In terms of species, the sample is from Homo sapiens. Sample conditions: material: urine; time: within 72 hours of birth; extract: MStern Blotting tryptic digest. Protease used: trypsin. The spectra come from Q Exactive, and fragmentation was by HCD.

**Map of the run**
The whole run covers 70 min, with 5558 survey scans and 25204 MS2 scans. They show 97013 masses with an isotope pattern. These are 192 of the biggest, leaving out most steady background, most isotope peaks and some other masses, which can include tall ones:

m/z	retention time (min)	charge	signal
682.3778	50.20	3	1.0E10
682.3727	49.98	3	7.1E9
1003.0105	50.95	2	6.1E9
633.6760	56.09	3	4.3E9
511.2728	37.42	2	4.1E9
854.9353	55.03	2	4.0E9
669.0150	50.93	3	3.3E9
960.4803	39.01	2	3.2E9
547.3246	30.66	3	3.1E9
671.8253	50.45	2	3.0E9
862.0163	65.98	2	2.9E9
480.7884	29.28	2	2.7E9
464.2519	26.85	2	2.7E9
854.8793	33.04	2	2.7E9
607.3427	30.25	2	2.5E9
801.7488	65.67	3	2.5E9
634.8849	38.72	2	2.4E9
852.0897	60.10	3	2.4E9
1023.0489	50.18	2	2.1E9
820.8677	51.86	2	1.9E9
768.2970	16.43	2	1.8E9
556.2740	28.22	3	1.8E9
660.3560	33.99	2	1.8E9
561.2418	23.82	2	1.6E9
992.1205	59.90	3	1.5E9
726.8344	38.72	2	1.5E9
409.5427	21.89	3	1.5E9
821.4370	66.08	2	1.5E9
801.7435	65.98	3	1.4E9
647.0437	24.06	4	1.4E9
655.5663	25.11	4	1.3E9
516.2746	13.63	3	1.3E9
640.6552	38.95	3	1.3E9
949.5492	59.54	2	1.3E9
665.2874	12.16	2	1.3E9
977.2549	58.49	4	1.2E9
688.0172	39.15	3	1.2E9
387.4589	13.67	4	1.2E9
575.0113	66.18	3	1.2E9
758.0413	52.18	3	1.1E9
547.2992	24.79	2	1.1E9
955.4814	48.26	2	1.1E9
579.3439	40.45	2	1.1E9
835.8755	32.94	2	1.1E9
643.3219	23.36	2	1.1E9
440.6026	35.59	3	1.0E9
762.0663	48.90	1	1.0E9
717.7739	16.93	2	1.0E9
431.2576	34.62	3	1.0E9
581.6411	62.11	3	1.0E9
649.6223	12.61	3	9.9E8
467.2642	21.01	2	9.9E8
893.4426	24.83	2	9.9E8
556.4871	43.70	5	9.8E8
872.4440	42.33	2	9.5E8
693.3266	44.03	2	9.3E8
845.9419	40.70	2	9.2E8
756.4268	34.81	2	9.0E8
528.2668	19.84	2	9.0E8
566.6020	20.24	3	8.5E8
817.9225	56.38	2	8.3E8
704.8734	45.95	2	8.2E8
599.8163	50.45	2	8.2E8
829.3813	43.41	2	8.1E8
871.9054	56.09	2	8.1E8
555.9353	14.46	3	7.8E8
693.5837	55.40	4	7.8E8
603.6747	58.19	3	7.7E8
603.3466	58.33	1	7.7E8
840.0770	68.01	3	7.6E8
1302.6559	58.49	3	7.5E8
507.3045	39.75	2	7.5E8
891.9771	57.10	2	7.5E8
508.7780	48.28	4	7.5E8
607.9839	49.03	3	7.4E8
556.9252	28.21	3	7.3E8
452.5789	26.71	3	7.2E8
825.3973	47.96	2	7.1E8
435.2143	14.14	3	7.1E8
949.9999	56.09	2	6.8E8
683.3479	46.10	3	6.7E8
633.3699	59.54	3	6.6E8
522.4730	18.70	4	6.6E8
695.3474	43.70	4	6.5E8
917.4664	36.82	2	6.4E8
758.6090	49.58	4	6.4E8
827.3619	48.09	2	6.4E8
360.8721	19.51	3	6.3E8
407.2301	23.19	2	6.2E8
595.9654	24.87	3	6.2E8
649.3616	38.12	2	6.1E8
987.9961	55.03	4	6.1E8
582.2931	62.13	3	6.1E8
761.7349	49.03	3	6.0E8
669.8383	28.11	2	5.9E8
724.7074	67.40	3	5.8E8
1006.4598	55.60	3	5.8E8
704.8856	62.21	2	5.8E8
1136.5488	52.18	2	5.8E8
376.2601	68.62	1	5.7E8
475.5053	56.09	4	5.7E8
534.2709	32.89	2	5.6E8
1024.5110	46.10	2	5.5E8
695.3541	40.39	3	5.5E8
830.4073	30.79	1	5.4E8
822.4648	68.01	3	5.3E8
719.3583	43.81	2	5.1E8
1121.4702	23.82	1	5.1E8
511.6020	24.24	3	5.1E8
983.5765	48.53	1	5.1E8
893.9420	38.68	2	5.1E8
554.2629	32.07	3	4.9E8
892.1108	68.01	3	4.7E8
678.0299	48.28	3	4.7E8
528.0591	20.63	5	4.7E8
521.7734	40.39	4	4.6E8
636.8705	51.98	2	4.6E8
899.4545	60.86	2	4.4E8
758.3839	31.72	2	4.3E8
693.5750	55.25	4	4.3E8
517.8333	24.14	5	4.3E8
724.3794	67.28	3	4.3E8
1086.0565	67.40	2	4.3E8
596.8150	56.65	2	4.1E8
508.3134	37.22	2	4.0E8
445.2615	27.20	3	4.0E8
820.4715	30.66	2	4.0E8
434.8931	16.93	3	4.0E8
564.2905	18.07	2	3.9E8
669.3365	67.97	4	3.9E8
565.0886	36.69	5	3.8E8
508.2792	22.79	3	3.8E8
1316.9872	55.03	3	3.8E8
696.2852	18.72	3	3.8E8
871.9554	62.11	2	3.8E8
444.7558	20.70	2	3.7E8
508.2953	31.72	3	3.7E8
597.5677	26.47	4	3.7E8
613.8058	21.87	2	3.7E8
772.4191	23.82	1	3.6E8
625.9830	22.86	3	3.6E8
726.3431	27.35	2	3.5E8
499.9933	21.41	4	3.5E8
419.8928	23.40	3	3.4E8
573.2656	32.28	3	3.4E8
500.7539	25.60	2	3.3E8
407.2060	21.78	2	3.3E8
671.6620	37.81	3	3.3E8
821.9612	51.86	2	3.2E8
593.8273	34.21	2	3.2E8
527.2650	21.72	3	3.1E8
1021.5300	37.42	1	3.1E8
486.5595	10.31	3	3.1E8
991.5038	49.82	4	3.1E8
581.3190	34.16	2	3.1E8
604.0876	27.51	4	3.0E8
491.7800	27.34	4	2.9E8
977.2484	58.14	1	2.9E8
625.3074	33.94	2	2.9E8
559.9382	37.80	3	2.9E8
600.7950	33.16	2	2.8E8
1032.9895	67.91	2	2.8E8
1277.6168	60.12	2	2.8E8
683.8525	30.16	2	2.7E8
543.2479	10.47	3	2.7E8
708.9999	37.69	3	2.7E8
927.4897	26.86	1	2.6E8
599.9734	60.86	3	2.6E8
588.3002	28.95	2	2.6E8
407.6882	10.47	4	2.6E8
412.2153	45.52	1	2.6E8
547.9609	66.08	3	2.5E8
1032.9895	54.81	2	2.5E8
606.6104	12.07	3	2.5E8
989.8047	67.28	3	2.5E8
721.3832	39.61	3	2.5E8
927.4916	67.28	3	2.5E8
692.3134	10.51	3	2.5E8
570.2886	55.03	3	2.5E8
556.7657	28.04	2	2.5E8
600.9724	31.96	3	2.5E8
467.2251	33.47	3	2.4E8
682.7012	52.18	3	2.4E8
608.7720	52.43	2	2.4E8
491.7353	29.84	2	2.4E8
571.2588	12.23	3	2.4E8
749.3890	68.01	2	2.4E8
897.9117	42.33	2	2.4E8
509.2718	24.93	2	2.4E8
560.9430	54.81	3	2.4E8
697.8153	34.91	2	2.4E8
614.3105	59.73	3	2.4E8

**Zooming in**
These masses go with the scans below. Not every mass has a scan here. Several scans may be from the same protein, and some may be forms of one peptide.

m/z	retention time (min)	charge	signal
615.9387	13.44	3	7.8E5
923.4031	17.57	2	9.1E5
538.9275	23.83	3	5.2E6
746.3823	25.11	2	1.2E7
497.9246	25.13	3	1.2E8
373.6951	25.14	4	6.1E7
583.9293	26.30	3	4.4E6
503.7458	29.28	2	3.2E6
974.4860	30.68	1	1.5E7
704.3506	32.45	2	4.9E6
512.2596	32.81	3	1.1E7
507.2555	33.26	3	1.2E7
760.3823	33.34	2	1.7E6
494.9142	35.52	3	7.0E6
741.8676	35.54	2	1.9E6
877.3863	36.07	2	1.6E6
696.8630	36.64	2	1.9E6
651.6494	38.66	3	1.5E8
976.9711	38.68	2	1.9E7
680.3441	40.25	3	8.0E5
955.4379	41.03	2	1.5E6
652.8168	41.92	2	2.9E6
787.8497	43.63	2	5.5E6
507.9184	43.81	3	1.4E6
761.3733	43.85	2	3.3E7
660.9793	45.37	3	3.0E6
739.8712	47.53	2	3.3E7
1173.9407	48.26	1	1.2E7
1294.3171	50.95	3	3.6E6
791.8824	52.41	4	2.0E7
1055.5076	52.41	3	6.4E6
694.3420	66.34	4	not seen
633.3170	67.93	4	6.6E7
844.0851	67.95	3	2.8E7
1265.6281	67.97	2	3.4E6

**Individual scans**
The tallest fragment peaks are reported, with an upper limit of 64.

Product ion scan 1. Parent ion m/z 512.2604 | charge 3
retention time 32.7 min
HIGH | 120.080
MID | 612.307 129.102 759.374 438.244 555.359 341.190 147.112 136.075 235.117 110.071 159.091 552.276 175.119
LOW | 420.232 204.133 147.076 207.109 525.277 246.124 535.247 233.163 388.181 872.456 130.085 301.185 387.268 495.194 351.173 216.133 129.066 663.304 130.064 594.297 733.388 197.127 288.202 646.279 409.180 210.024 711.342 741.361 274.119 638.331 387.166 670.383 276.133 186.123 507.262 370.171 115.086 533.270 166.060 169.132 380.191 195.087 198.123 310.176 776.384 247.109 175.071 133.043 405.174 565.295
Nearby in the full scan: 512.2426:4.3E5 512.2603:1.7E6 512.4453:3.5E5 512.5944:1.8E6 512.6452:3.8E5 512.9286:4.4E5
Assigned peaks:
147.112 → y1
204.133 → y2
341.190 → y3
438.244 → y4
525.277 → y5
612.307 → y6
759.374 → y7
380.191 → y7 2+
872.456 → y8
388.181 → b3
535.247 → b4
663.304 → b5
776.384 → b6
129.102 → y1-H2O
130.085 → y1-NH3
186.123 → y2-H2O
420.232 → y4-H2O
507.262 → y5-H2O
594.297 → y6-H2O
741.361 → y7-H2O
565.295 → y10-H2O 2+
370.171 → b3-H2O
646.279 → b5-NH3
147.076 → internal-SS-CO
175.071 → internal-SS
195.087 → internal-HG
235.117 → internal-PH
276.133 → internal-FQ
387.166 → internal-EFQ-H2O
405.174 → internal-EFQ
409.180 → internal-SSPH
533.270 → internal-KEFQ
110.071 → immonium H
120.080 → immonium F
Putative peptide: [Carbamyl]-SKEFQLFSSPHGK, likely, 70%
Protein: Serotransferrin (TF, P02787), if the peptide is right

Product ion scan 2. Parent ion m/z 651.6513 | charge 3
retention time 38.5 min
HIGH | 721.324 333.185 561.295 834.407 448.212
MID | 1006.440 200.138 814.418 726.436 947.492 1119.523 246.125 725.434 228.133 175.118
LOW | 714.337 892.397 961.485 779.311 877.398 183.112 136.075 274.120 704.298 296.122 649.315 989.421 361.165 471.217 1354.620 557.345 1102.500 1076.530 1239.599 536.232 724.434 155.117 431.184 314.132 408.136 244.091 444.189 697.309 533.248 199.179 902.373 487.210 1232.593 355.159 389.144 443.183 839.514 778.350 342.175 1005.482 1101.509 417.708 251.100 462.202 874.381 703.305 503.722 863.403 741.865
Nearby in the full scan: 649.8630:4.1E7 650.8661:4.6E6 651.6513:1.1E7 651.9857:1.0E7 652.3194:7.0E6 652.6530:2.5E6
Assigned peaks:
175.118 → y1
333.185 → y3
448.212 → y4
561.295 → y5
721.324 → y6
361.165 → y6 2+
834.407 → y7
417.708 → y7 2+
947.492 → y8
1076.530 → y9
1239.599 → y10
1354.620 → y11
741.865 → y12 2+
863.403 → y14 2+
228.133 → b2
342.175 → b3
471.217 → b4
714.337 → b6
877.398 → b7
1006.440 → b8
503.722 → b8 2+
1119.523 → b9
431.184 → y4-NH3
704.298 → y6-NH3
697.309 → b6-NH3
989.421 → b8-NH3
1101.509 → b9-H2O
1102.500 → b9-NH3
200.138 → a2
244.091 → internal-NE
246.125 → internal-LC[Carbamidomethyl]-CO
274.120 → internal-LC[Carbamidomethyl]
389.144 → internal-C[Carbamidomethyl]LD
408.136 → internal-DYE
487.210 → internal-NEKD
536.232 → internal-EKDY
136.075 → immonium Y
Putative peptide: NLNEKDYELLC[Carbamidomethyl]LDGTR, confident, 99%
Protein: Serotransferrin (TF, P02787)

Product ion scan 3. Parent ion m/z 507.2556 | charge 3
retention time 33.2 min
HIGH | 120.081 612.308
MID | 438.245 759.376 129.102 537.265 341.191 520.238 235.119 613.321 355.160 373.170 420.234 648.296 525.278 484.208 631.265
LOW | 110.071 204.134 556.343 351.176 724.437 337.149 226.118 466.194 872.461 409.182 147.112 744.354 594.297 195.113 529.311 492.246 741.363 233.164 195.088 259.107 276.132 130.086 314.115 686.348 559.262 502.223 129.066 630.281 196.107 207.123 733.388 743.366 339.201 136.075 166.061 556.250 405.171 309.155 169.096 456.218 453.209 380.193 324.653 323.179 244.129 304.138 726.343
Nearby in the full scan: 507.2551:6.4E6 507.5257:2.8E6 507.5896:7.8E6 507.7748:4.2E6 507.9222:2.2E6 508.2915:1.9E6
Assigned peaks:
147.112 → y1
204.134 → y2
341.191 → y3
438.245 → y4
525.278 → y5
612.308 → y6
759.376 → y7
380.193 → y7 2+
872.461 → y8
244.129 → b2
373.170 → b3
520.238 → b4
648.296 → b5
324.653 → b5 2+
129.102 → y1-H2O
130.086 → y1-NH3
323.179 → y3-H2O
420.234 → y4-H2O
594.297 → y6-H2O
741.363 → y7-H2O
492.246 → y9-NH3 2+
226.118 → b2-H2O
355.160 → b3-H2O
502.223 → b4-H2O
630.281 → b5-H2O
631.265 → b5-NH3
743.366 → b6-H2O
744.354 → b6-NH3
195.088 → internal-HG
207.123 → internal-PH-CO
235.119 → internal-PH
276.132 → internal-FQ
409.182 → internal-SSPH
110.071 → immonium H
120.081 → immonium F
Putative peptide: [Formyl]-SKEFQLFSSPHGK, probable, 85%
Protein: Serotransferrin (TF, P02787)

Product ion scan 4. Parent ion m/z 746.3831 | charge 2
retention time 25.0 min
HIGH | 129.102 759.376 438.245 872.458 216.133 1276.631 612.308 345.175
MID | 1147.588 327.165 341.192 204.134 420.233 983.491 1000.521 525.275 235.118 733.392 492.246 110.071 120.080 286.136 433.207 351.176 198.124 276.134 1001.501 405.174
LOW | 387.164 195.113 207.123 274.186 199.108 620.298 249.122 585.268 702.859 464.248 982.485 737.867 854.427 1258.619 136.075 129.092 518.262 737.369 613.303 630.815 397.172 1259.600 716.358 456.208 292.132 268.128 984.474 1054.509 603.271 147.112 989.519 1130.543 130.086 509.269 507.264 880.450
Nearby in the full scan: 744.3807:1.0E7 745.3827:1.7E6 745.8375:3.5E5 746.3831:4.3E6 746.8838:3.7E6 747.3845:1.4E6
Against scan 3, this peptide measures about 27.99 Da lighter. The peaks in common include scan 3's y1, y2, y3, y4, y5, y6, y7 and y8. Shifted by that mass: that scan's b2 to 216.133, b3 to 345.175, b4 to 492.246, b5 to 620.298.
Assigned peaks:
147.112 → y1
204.134 → y2
341.192 → y3
438.245 → y4
525.275 → y5
612.308 → y6
759.376 → y7
872.458 → y8
1000.521 → y9
1147.588 → y10
1276.631 → y11
702.859 → y12 2+
216.133 → b2
345.175 → b3
492.246 → b4
620.298 → b5
733.392 → b6
880.450 → b7
1054.509 → b9
129.102 → y1-H2O
130.086 → y1-NH3
420.233 → y4-H2O
507.264 → y5-H2O
983.491 → y9-NH3
1258.619 → y11-H2O
1259.600 → y11-NH3
198.124 → b2-H2O
199.108 → b2-NH3
327.165 → b3-H2O
603.271 → b5-NH3
716.358 → b6-NH3
464.248 → a4
737.369 → precursor-H2O 2+
737.867 → precursor-NH3 2+
207.123 → internal-PH-CO
235.118 → internal-PH
276.134 → internal-FQ
387.164 → internal-EFQ-H2O
405.174 → internal-EFQ
518.262 → internal-EFQL
110.071 → immonium H
120.080 → immonium F
Putative peptide: SKEFQLFSSPHGK, confident, 99%
Protein: Serotransferrin (TF, P02787)

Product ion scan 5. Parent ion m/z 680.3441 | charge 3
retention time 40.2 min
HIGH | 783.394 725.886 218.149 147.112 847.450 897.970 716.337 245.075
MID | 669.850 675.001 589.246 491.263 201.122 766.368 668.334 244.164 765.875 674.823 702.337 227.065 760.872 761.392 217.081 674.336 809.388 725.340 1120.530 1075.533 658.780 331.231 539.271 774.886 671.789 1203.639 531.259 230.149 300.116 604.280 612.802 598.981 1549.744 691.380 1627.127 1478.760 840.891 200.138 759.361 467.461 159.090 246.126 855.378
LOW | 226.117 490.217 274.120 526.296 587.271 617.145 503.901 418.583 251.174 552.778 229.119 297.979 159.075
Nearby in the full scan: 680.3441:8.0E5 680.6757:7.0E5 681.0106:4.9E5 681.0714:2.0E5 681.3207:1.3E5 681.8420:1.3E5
Assigned peaks:
147.112 → y1
218.149 → y2
331.231 → y3
491.263 → y4
691.380 → y6
539.271 → y9 2+
612.802 → y10 2+
725.886 → y12 2+
783.394 → y13 2+
847.450 → y14 2+
897.970 → y15 2+
598.981 → y15 3+
245.075 → b2
589.246 → b5
702.337 → b6
674.823 → b11 2+
725.340 → b12 2+
774.886 → b13 2+
200.138 → y2-H2O
201.122 → y2-NH3
227.065 → b2-H2O
716.337 → b12-H2O 2+
765.875 → b13-H2O 2+
766.368 → b13-NH3 2+
217.081 → a2
674.336 → precursor-H2O 3+
229.119 → internal-DL
230.149 → internal-TK
246.126 → internal-C[Carbamidomethyl]L-CO
274.120 → internal-C[Carbamidomethyl]L
Putative peptide: [Formyl]-SETKDLLFRDDTVC[Carbamidomethyl]LAK, likely, 75% / S[Formyl]ETKDLLFRDDTVC[Carbamidomethyl]LAK, unlikely, 15%
The fragments leave the site open.
Protein: Serotransferrin (TF, P02787)

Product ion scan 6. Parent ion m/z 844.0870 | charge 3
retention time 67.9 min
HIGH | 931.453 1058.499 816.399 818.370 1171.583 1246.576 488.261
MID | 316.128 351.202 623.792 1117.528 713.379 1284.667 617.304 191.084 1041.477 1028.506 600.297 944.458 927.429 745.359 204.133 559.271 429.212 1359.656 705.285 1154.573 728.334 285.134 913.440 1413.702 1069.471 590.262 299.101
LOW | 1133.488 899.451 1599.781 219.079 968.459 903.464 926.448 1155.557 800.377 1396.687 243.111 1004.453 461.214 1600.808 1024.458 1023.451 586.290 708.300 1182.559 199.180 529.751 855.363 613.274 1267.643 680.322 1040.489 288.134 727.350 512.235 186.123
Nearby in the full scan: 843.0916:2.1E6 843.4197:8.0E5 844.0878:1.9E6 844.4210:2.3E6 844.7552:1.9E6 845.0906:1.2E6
Assigned peaks:
204.133 → y2
351.202 → y3
488.261 → y4
617.304 → y5
745.359 → y6
816.399 → y7
944.458 → y8
1058.499 → y9
529.751 → y9 2+
1171.583 → y10
586.290 → y10 2+
1284.667 → y11
1413.702 → y12
1599.781 → y13
219.079 → b2
461.214 → b5
590.262 → b6
705.285 → b7
818.370 → b8
931.453 → b9
1117.528 → b10
559.271 → b10 2+
1246.576 → b11
623.792 → b11 2+
1359.656 → b12
186.123 → y2-H2O
727.350 → y6-H2O
728.334 → y6-NH3
926.448 → y8-H2O
927.429 → y8-NH3
1040.489 → y9-H2O
1041.477 → y9-NH3
1267.643 → y11-NH3
1396.687 → y12-NH3
913.440 → b9-H2O
1155.557 → b20-NH3 2+
191.084 → a2
903.464 → a9
285.134 → internal-HF
288.134 → internal-WE-CO
316.128 → internal-WE
429.212 → internal-IWE
Putative peptide: SMGGKEDLIWELLNQAQEHFGK, confident, 99%
Protein: Serotransferrin (TF, P02787)

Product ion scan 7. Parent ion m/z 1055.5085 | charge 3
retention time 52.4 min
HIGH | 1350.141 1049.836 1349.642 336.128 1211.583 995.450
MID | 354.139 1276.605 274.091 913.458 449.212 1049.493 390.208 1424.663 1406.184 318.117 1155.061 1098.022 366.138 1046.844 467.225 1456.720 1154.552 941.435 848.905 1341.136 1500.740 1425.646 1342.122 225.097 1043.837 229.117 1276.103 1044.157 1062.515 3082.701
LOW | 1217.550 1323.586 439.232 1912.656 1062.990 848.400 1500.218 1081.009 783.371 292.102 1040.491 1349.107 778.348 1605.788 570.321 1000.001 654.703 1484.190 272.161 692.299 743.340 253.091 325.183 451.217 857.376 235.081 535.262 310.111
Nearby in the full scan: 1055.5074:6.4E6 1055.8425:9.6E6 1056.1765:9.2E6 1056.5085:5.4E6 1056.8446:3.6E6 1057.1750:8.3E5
Assigned peaks:
390.208 → y3
778.348 → y6
1424.663 → y11
848.400 → y13 2+
941.435 → y15 2+
1062.515 → y17 2+
1098.022 → y18 2+
1154.552 → y19 2+
1211.583 → y20 2+
1276.103 → y21 2+
1349.642 → y22 2+
1406.184 → y23 2+
1456.720 → y24 2+
1500.218 → y25 2+
253.091 → b2
354.139 → b3
467.225 → b4
743.340 → b6
857.376 → b7
1081.009 → b18 2+
1341.136 → y22-NH3 2+
235.081 → b2-H2O
336.128 → b3-H2O
449.212 → b4-H2O
225.097 → a2
1049.493 → precursor-H2O 3+
1049.836 → precursor-NH3 3+
229.117 → internal-LD
848.905 → y13 2+ isotope
1155.061 → y19 2+ isotope
1350.141 → y22 2+ isotope
Putative peptide: [Formyl]-HSTIFENLANKADRDQYELLC[Carbamidomethyl]LDNTR, probable, 90%
Protein: Serotransferrin (TF, P02787)

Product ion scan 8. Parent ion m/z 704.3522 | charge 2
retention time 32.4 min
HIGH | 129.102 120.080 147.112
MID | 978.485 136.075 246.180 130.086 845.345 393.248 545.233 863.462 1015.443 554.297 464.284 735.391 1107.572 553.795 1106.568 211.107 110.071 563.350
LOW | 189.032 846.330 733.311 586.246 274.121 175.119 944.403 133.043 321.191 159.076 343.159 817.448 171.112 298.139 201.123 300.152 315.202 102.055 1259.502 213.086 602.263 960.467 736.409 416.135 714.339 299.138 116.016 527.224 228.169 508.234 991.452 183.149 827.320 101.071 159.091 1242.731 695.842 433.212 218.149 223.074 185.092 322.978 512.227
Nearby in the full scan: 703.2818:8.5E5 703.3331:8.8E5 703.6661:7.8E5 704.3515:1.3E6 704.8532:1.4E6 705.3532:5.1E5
Assigned peaks:
147.112 → y1
246.180 → y2
393.248 → y3
464.284 → y4
563.350 → y5
735.391 → y7
863.462 → y9
978.485 → y10
1106.568 → y11
553.795 → y11 2+
189.032 → b1
545.233 → b4
602.263 → b5
845.345 → b8
944.403 → b9
1015.443 → b10
508.234 → b10 2+
129.102 → y1-H2O
130.086 → y1-NH3
228.169 → y2-H2O
960.467 → y10-H2O
527.224 → b4-H2O
827.320 → b8-H2O
274.121 → a2
695.842 → precursor-NH3 2+
171.112 → internal-VA
343.159 → internal-AGDV
120.080 → immonium F
133.043 → immonium C(cam)
554.297 → y11 2+ isotope
1107.572 → y11 isotope
Putative peptide: [Formyl]-C[Carbamidomethyl]LKDGAGDVAFVK, probable, 90%
Protein: Serotransferrin (TF, P02787)

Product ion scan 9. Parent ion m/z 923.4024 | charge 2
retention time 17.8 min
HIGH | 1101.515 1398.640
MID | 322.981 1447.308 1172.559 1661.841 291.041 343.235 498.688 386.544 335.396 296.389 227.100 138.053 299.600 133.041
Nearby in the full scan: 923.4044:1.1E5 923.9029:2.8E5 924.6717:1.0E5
Assigned peaks:
343.235 → y3
1101.515 → y9
1172.559 → y10
1398.640 → y12
133.041 → immonium C(cam)
Putative peptide: EGTC[Carbamidomethyl]PEAPT[Formyl]DEC[Carbamidomethyl]KPVK, unlikely, 20% / EGTC[Carbamidomethyl]PEAPTDEC[Carbamidomethyl]K[Formyl]PVK, unlikely, 15%
The fragments leave the site open.
Protein: Serotransferrin (TF, P02787), if the peptide is right

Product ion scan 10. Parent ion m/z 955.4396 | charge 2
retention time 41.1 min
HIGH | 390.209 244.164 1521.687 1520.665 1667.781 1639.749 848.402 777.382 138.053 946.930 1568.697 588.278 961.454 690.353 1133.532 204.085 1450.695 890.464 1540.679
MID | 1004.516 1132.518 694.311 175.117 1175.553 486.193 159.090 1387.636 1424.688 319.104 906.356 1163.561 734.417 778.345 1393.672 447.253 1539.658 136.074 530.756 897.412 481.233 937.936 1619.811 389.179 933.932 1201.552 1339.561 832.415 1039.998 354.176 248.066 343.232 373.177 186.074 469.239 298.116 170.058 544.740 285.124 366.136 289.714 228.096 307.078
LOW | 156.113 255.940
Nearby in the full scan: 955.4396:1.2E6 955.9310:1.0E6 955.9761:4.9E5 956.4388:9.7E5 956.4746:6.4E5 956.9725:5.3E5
Assigned peaks: none made
Putative peptide: unassigned

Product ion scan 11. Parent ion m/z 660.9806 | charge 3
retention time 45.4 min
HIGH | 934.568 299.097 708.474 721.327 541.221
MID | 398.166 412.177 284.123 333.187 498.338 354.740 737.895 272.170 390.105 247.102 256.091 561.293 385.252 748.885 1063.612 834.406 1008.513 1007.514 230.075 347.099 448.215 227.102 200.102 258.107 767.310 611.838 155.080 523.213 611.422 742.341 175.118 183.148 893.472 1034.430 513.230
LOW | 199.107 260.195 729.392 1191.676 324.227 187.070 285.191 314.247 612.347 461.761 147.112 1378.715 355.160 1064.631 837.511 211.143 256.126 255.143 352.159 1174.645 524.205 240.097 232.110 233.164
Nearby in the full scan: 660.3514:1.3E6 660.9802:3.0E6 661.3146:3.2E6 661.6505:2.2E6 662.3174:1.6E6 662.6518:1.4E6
Assigned peaks:
175.118 → y1
333.187 → y3
448.215 → y4
561.293 → y5
721.327 → y6
834.406 → y7
256.126 → b2
742.341 → b6
1034.430 → b8
352.159 → b3-H2O
Putative peptide: [Formyl]-NLNEKDYELLC[Carbamidomethyl]LDGTR, possible, 40%
Protein: Serotransferrin (TF, P02787), if the peptide is right

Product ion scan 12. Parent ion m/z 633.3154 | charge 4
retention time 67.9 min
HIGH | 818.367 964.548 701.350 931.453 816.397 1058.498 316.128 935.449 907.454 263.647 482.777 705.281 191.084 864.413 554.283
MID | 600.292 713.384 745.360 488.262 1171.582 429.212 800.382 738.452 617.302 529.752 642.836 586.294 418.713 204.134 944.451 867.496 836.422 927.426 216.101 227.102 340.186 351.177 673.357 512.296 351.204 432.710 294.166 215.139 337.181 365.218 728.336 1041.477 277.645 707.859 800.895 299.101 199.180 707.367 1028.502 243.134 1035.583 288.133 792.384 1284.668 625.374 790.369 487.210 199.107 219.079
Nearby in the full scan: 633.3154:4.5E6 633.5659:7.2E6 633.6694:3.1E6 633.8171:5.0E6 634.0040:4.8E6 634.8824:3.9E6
Same neutral mass as scan 6, at another charge and at about the same time. The peaks in common include scan 6's y6, y7, y8, y9, y9 2+, y10, y10 2+ and y11.
Assigned peaks:
204.134 → y2
351.204 → y3
488.262 → y4
617.302 → y5
745.360 → y6
816.397 → y7
944.451 → y8
1058.498 → y9
529.752 → y9 2+
1171.582 → y10
586.294 → y10 2+
1284.668 → y11
642.836 → y11 2+
219.079 → b2
705.281 → b7
818.367 → b8
931.453 → b9
728.336 → y6-NH3
927.426 → y8-NH3
1041.477 → y9-NH3
191.084 → a2
790.369 → a8
429.212 → internal-IWE
Putative peptide: SMGGKEDLIWELLNQAQEHFGK, confident, 99%
Protein: Serotransferrin (TF, P02787)

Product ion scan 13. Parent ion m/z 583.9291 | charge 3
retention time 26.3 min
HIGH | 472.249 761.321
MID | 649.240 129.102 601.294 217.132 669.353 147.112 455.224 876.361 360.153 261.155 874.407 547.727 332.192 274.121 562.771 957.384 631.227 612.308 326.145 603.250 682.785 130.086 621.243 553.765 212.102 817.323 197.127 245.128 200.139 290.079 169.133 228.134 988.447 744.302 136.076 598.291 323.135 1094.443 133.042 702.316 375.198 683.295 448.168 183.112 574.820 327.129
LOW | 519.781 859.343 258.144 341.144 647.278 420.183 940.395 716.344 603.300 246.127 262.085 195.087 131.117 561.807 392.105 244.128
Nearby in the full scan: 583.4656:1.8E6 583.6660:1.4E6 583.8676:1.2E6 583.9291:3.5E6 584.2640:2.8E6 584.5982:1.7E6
Assigned peaks:
147.112 → y1
261.155 → y2
375.198 → y3
472.249 → y4
601.294 → y5
761.321 → y6
874.407 → y7
988.447 → y8
448.168 → b3
649.240 → b6
876.361 → b8
130.086 → y1-NH3
244.128 → y2-NH3
455.224 → y4-NH3
631.227 → b6-H2O
859.343 → b8-NH3
129.102 → a1
621.243 → a6
200.139 → internal-LN-CO
212.102 → internal-PN
228.134 → internal-LN
246.127 → internal-LC[Carbamidomethyl]-CO
258.144 → internal-SGL
262.085 → internal-C[Carbamidomethyl]E-CO
274.121 → internal-LC[Carbamidomethyl]
290.079 → internal-C[Carbamidomethyl]E
323.135 → internal-EPN-H2O
326.145 → internal-PNN
341.144 → internal-EPN
133.042 → immonium C(cam)
Putative peptide: [Carbamyl]-LC[Carbamidomethyl]MGSGLNLC[Carbamidomethyl]EPNNK, possible, 55%
Protein: Serotransferrin (TF, P02787), if the peptide is right

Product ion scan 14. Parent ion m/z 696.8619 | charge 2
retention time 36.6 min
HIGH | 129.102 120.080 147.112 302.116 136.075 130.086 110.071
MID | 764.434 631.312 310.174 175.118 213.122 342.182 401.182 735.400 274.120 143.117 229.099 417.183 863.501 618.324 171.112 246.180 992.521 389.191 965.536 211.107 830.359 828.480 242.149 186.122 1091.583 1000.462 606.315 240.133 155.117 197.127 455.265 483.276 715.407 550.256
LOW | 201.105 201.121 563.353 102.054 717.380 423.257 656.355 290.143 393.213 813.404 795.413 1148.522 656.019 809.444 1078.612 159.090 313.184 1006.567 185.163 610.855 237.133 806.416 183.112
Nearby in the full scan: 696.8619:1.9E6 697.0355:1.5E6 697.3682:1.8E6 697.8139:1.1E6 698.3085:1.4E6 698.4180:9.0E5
Assigned peaks:
147.112 → y1
246.180 → y2
563.353 → y5
735.400 → y7
863.501 → y8
992.521 → y9
302.116 → b2
401.182 → b3
830.359 → b7
1000.462 → b9
129.102 → y1-H2O
130.086 → y1-NH3
717.380 → y7-H2O
274.120 → a2
102.054 → immonium E
120.080 → immonium F
Putative peptide: [Formyl]-C[Carbamidomethyl]LVEKGDVAFVK, probable, 85%
Protein: Serotransferrin (TF, P02787)

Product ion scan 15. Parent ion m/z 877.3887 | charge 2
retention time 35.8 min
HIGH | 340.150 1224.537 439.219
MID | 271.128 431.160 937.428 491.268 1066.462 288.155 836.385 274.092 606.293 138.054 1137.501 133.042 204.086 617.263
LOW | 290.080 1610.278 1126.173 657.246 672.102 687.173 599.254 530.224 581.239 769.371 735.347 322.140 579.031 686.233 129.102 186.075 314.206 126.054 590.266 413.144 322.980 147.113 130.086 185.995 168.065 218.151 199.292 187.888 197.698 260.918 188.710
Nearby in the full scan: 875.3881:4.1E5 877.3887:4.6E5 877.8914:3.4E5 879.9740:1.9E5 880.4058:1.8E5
Assigned peaks:
147.113 → y1
218.151 → y2
491.268 → y4
606.293 → y5
735.347 → y6
836.385 → y7
937.428 → y8
1066.462 → y9
1137.501 → y10
1224.537 → y11
271.128 → b2
431.160 → b3
530.224 → b4
617.263 → b5
129.102 → y1-H2O
130.086 → y1-NH3
314.206 → y3-NH3
413.144 → b3-H2O
599.254 → b5-H2O
290.080 → internal-EC[Carbamidomethyl]
133.042 → immonium C(cam)
Putative peptide: [Formyl]-IEC[Carbamidomethyl]VSAETTEDC[Carbamidomethyl]IAK, likely, 80%
Protein: Serotransferrin (TF, P02787), if the peptide is right

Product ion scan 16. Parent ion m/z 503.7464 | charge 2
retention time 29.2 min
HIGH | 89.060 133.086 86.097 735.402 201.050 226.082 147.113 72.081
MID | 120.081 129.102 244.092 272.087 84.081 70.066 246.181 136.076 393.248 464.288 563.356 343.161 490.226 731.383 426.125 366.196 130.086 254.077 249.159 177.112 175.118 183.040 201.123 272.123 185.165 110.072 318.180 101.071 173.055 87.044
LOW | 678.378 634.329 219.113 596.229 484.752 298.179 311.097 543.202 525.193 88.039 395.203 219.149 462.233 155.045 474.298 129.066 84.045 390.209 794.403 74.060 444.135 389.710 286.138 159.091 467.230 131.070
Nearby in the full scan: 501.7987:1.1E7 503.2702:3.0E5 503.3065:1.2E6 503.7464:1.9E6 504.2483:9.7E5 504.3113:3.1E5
Compared with scan 8, this peptide measures about 401.21 Da lighter. The peaks in common include scan 8's y1, y2, y3, y4, y5 and y7. Moved by the same mass: that scan's b5 to 201.050 (b2 here), b8 to 444.135 (b5 here), b9 to 543.202 (b6 here).
Assigned peaks:
147.113 → y1
246.181 → y2
393.248 → y3
464.288 → y4
563.356 → y5
678.378 → y6
735.402 → y7
201.050 → b2
272.087 → b3
444.135 → b5
543.202 → b6
129.102 → y1-H2O
130.086 → y1-NH3
183.040 → b2-H2O
254.077 → b3-H2O
311.097 → b4-H2O
426.125 → b5-H2O
525.193 → b6-H2O
596.229 → b7-H2O
173.055 → a2
244.092 → a3
272.123 → internal-GDV
286.138 → internal-DVA
318.180 → internal-VAF
343.161 → internal-AGDV
72.081 → immonium V
84.081 → immonium K-NH3
88.039 → immonium D
120.081 → immonium F
Putative peptide: [Formyl]-DGAGDVAFVK, possible, 60%
Protein: Serotransferrin (TF, P02787), if the peptide is right

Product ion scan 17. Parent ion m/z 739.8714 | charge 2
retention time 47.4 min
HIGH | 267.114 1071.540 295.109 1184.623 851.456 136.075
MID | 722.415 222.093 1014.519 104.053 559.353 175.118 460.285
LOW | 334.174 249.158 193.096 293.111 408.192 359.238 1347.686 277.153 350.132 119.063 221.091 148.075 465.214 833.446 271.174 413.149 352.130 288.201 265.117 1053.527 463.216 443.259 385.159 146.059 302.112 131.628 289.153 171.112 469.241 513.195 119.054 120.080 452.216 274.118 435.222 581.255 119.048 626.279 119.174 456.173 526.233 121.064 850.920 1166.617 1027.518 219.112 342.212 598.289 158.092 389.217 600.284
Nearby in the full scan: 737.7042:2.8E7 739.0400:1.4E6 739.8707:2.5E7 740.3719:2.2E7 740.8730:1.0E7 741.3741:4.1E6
Assigned peaks:
175.118 → y1
288.201 → y2
359.238 → y3
460.285 → y4
559.353 → y5
722.415 → y6
851.456 → y7
1014.519 → y8
1071.540 → y9
1184.623 → y10
1347.686 → y11
295.109 → b2
408.192 → b3
465.214 → b4
158.092 → y1-NH3
271.174 → y2-NH3
342.212 → y3-NH3
443.259 → y4-NH3
833.446 → y7-H2O
1053.527 → y9-H2O
1166.617 → y10-H2O
267.114 → a2
171.112 → internal-LG
193.096 → internal-GY-CO
221.091 → internal-GY
249.158 → internal-YL-CO
265.117 → internal-YE-CO
277.153 → internal-YL
293.111 → internal-YE
334.174 → internal-YLG
350.132 → internal-GYE
435.222 → internal-YVTA
456.173 → internal-YEY
463.216 → internal-LGYE
513.195 → internal-GYEY
104.053 → immonium M
136.075 → immonium Y
Putative peptide: MYLGYEYVTAIR, confident, 99%
Protein: Serotransferrin (TF, P02787)

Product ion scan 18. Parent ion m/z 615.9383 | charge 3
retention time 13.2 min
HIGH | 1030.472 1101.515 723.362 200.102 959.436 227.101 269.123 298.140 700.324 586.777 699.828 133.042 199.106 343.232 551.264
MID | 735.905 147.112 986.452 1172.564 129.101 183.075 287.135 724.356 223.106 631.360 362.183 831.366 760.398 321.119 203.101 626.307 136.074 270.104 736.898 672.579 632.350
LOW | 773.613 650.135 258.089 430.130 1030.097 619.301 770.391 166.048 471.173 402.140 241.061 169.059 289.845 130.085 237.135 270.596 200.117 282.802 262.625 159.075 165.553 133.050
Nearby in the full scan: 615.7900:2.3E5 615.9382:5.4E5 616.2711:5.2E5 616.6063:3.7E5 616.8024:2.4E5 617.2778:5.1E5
Assigned peaks:
147.112 → y1
343.232 → y3
631.360 → y5
760.398 → y6
1101.515 → y9
551.264 → y9 2+
1172.564 → y10
586.777 → y10 2+
699.828 → y12 2+
129.101 → y1-H2O
130.085 → y1-NH3
986.452 → y8-H2O
169.059 → b2-H2O
270.104 → b3-H2O
430.130 → b4-H2O
159.075 → a2
298.140 → internal-PEA
471.173 → internal-PT[Formyl]DE
133.042 → immonium C(cam)
700.324 → y12 2+ isotope
Putative peptide: EGTC[Carbamidomethyl]PEAPT[Formyl]DEC[Carbamidomethyl]KPVK, possible, 40%
Protein: Serotransferrin (TF, P02787), if the peptide is right

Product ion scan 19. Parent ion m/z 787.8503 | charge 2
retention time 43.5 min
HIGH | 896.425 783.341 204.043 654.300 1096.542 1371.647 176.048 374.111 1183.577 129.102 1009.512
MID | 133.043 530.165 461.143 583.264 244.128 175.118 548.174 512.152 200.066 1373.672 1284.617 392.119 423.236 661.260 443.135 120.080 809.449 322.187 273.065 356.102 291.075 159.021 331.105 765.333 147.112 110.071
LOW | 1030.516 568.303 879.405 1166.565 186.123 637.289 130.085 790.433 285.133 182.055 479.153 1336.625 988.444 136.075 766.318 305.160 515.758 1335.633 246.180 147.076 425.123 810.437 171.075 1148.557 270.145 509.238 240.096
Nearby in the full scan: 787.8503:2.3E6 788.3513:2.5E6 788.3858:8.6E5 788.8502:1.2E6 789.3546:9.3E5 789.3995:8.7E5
Assigned peaks:
175.118 → y1
322.187 → y2
423.236 → y3
583.264 → y4
654.300 → y5
783.341 → y6
896.425 → y7
1009.512 → y8
1096.542 → y9
1183.577 → y10
1284.617 → y11
1371.647 → y12
204.043 → b1
291.075 → b2
392.119 → b3
479.153 → b4
305.160 → y2-NH3
765.333 → y6-H2O
766.318 → y6-NH3
879.405 → y7-NH3
273.065 → b2-H2O
374.111 → b3-H2O
461.143 → b4-H2O
548.174 → b5-H2O
661.260 → b6-H2O
176.048 → a1
120.080 → immonium F
133.043 → immonium C(cam)
Putative peptide: [Carbamyl]-C[Carbamidomethyl]STSSLLEAC[Carbamidomethyl]TFR, probable, 90%
Protein: Serotransferrin (TF, P02787)

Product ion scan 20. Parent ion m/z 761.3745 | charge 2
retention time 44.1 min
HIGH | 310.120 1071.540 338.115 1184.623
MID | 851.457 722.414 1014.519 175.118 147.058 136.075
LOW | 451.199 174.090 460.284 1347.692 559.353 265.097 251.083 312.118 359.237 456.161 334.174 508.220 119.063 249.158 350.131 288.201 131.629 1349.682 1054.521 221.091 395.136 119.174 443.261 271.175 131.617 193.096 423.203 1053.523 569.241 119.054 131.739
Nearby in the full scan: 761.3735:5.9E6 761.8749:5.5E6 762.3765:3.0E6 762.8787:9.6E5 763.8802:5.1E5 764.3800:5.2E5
Against scan 17, the neutral mass is about 43.01 Da heavier. Recurring here: scan 17's y4, y5, y6, y7, y8, y9, y10 and y11. Shifted by that mass: that scan's b2 to 338.115, b3 to 451.199, b4 to 508.220.
Assigned peaks:
175.118 → y1
288.201 → y2
359.237 → y3
460.284 → y4
559.353 → y5
722.414 → y6
851.457 → y7
1014.519 → y8
1071.540 → y9
1184.623 → y10
1347.692 → y11
338.115 → b2
451.199 → b3
508.220 → b4
271.175 → y2-NH3
443.261 → y4-NH3
1053.523 → y9-H2O
1054.521 → y9-NH3
147.058 → a1
310.120 → a2
423.203 → a3
193.096 → internal-GY-CO
221.091 → internal-GY
334.174 → internal-YLG
350.131 → internal-GYE
136.075 → immonium Y
Putative peptide: [Carbamyl]-MYLGYEYVTAIR, probable, 85%
Protein: Serotransferrin (TF, P02787)

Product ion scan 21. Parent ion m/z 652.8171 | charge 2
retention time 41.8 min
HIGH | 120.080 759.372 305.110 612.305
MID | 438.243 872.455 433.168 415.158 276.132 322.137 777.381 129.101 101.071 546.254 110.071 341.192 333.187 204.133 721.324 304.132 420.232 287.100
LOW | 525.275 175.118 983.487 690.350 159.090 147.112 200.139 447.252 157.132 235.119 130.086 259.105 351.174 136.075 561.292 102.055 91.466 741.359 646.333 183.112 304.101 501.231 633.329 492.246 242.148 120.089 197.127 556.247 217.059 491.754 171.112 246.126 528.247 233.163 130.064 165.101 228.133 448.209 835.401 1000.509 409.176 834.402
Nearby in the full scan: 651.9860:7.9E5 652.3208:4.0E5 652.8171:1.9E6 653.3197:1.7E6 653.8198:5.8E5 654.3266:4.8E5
Compared with scan 3, the neutral mass is about 215.13 Da lighter. Recurring here: that scan's y1, y2, y3, y4, y5, y6, y7 and y8. Shifted by that mass: scan 3's b4 to 305.110 (b2 here), b5 to 433.168 (b3 here).
Assigned peaks:
147.112 → y1
204.133 → y2
341.192 → y3
438.243 → y4
525.275 → y5
612.305 → y6
759.372 → y7
872.455 → y8
1000.509 → y9
305.110 → b2
433.168 → b3
546.254 → b4
129.101 → y1-H2O
130.086 → y1-NH3
420.232 → y4-H2O
741.359 → y7-H2O
983.487 → y9-NH3
491.754 → y9-H2O 2+
492.246 → y9-NH3 2+
287.100 → b2-H2O
415.158 → b3-H2O
235.119 → internal-PH
242.148 → internal-QL
276.132 → internal-FQ
322.137 → internal-FSS
409.176 → internal-SSPH
101.071 → immonium Q
102.055 → immonium E
110.071 → immonium H
120.080 → immonium F
Putative peptide: [Formyl]-EFQLFSSPHGK, probable, 85%
Protein: Serotransferrin (TF, P02787)

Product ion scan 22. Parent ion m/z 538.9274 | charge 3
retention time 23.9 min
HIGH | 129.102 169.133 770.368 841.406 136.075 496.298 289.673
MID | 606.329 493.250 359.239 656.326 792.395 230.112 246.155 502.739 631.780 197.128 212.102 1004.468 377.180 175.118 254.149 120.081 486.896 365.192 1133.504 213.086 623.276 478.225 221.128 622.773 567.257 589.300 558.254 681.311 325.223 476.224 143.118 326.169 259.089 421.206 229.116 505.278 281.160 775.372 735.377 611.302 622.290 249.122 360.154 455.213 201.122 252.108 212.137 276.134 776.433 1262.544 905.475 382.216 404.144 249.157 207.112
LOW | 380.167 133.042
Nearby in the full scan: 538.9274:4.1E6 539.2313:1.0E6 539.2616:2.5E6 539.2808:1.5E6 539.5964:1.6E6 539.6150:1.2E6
Assigned peaks:
175.118 → y1
246.155 → y2
359.239 → y3
496.298 → y4
656.326 → y5
770.368 → y6
841.406 → y7
421.206 → y7 2+
1004.468 → y8
502.739 → y8 2+
1133.504 → y9
567.257 → y9 2+
1262.544 → y10
631.780 → y10 2+
681.311 → y11 2+
486.896 → y12 3+
254.149 → b2
611.302 → b5
558.254 → y9-H2O 2+
622.773 → y10-H2O 2+
129.102 → a1
325.223 → a3
169.133 → internal-PV-CO
197.128 → internal-PV
201.122 → internal-VE-CO
229.116 → internal-VE
326.169 → internal-PVE
455.213 → internal-PVEE
133.042 → immonium C(cam)
136.075 → immonium Y
623.276 → y10-H2O 2+ isotope
Putative peptide: K[Formyl]PVEEYANC[Carbamidomethyl]HLAR, likely, 75%
Protein: Serotransferrin (TF, P02787), if the peptide is right

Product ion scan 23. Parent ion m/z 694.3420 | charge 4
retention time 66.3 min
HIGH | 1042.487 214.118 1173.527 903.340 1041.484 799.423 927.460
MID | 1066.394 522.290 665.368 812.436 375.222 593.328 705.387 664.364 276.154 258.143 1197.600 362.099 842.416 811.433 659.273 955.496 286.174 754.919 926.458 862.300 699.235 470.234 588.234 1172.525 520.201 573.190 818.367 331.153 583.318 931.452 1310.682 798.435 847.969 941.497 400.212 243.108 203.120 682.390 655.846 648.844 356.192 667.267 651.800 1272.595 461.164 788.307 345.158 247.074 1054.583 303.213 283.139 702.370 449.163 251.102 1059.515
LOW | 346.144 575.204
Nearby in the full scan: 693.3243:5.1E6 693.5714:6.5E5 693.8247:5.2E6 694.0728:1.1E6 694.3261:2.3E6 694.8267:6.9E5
Assigned peaks:
1059.515 → y9
651.800 → y11 2+
818.367 → b8
931.452 → b9
842.416 → y7-H2O
1042.487 → y9-NH3
Putative peptide: SMGGKEDLIWELLN[Deamidated]QAQEHFGKDK, unlikely, 20% / SMGGKEDLIWELLNQ[Deamidated]AQEHFGKDK, unlikely, 15%
The fragments leave the site open.
Protein: Serotransferrin (TF, P02787), if the peptide is right

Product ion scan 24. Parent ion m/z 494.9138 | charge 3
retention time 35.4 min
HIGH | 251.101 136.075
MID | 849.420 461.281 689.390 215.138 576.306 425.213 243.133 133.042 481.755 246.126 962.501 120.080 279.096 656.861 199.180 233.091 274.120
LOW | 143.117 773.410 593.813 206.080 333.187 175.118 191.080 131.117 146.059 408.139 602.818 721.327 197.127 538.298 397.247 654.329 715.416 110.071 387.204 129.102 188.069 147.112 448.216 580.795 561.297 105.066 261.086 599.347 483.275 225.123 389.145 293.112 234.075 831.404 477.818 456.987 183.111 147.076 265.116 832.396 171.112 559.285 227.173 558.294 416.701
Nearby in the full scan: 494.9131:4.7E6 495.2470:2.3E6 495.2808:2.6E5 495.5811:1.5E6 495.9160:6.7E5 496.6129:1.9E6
Assigned peaks:
147.112 → y1
461.281 → y4
576.306 → y5
689.390 → y6
849.420 → y7
425.213 → y7 2+
962.501 → y8
481.755 → y8 2+
538.298 → y9 2+
602.818 → y10 2+
279.096 → b2
408.139 → b3
129.102 → y1-H2O
558.294 → y5-H2O
559.285 → y5-NH3
831.404 → y7-H2O
832.396 → y7-NH3
416.701 → y7-NH3 2+
593.813 → y10-H2O 2+
261.086 → b2-H2O
251.101 → a2
199.180 → internal-LL-CO
215.138 → internal-EL-CO
225.123 → internal-EL-H2O
227.173 → internal-LL
243.133 → internal-EL
246.126 → internal-LC[Carbamidomethyl]-CO
265.116 → internal-YE-CO
274.120 → internal-LC[Carbamidomethyl]
293.112 → internal-YE
387.204 → internal-LLC[Carbamidomethyl]
389.145 → internal-C[Carbamidomethyl]LD
133.042 → immonium C(cam)
136.075 → immonium Y
Putative peptide: DYELLC[Carbamidomethyl]LDGTRK, confident, 99%
Protein: Serotransferrin (TF, P02787)

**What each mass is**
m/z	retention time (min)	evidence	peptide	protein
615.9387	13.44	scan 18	EGTC[Carbamidomethyl]PEAPT[Formyl]DEC[Carbamidomethyl]KPVK (only a guess)	TF, if the peptide is right
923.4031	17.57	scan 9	EGTC[Carbamidomethyl]PEAPT[Formyl]DEC[Carbamidomethyl]KPVK (only a guess)	TF, if the peptide is right
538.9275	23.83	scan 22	K[Formyl]PVEEYANC[Carbamidomethyl]HLAR (uncertain)	TF, if the peptide is right
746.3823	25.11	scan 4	SKEFQLFSSPHGK	TF
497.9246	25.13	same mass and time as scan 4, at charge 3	SKEFQLFSSPHGK	TF
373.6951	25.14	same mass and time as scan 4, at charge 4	SKEFQLFSSPHGK	TF
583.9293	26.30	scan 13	[Carbamyl]-LC[Carbamidomethyl]MGSGLNLC[Carbamidomethyl]EPNNK (uncertain)	TF, if the peptide is right
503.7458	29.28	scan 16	[Formyl]-DGAGDVAFVK (uncertain)	TF, if the peptide is right
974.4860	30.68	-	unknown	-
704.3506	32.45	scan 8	[Formyl]-C[Carbamidomethyl]LKDGAGDVAFVK	TF
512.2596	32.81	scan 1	[Carbamyl]-SKEFQLFSSPHGK (uncertain)	TF, if the peptide is right
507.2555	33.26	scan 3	[Formyl]-SKEFQLFSSPHGK	TF
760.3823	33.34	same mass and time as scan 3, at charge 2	[Formyl]-SKEFQLFSSPHGK	TF
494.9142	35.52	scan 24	DYELLC[Carbamidomethyl]LDGTRK	TF
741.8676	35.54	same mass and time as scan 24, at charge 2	DYELLC[Carbamidomethyl]LDGTRK	TF
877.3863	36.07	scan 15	[Formyl]-IEC[Carbamidomethyl]VSAETTEDC[Carbamidomethyl]IAK (uncertain)	TF, if the peptide is right
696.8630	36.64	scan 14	[Formyl]-C[Carbamidomethyl]LVEKGDVAFVK	TF
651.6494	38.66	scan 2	NLNEKDYELLC[Carbamidomethyl]LDGTR	TF
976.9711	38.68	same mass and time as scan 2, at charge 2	NLNEKDYELLC[Carbamidomethyl]LDGTR	TF
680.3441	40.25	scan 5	[Formyl]-SETKDLLFRDDTVC[Carbamidomethyl]LAK (site uncertain)	TF
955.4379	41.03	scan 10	unknown	-
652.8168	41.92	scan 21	[Formyl]-EFQLFSSPHGK	TF
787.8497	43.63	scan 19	[Carbamyl]-C[Carbamidomethyl]STSSLLEAC[Carbamidomethyl]TFR	TF
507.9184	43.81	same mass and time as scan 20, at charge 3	[Carbamyl]-MYLGYEYVTAIR	TF
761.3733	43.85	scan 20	[Carbamyl]-MYLGYEYVTAIR	TF
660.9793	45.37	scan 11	[Formyl]-NLNEKDYELLC[Carbamidomethyl]LDGTR (only a guess)	TF, if the peptide is right
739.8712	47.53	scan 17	MYLGYEYVTAIR	TF
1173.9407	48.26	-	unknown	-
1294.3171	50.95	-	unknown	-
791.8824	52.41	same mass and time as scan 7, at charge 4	[Formyl]-HSTIFENLANKADRDQYELLC[Carbamidomethyl]LDNTR	TF
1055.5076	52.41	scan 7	[Formyl]-HSTIFENLANKADRDQYELLC[Carbamidomethyl]LDNTR	TF
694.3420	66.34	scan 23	SMGGKEDLIWELLN[Deamidated]QAQEHFGKDK (only a guess)	TF, if the peptide is right
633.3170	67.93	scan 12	SMGGKEDLIWELLNQAQEHFGK	TF
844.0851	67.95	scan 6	SMGGKEDLIWELLNQAQEHFGK	TF
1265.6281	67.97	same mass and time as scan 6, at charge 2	SMGGKEDLIWELLNQAQEHFGK	TF

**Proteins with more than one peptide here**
- Scans 2, 3, 4, 5, 6, 7, 8, 12, 14, 17, 19, 20, 21 and 24: 11 peptides of Serotransferrin (TF, P02787). These scans cover residues 213-251, 274-295, 298-310, 332-343, 542-553, 572-588, 643-659 and 684-696 of its 698 residues. Scans 1, 9, 11, 13, 15, 16, 18, 22 and 23 may belong here too.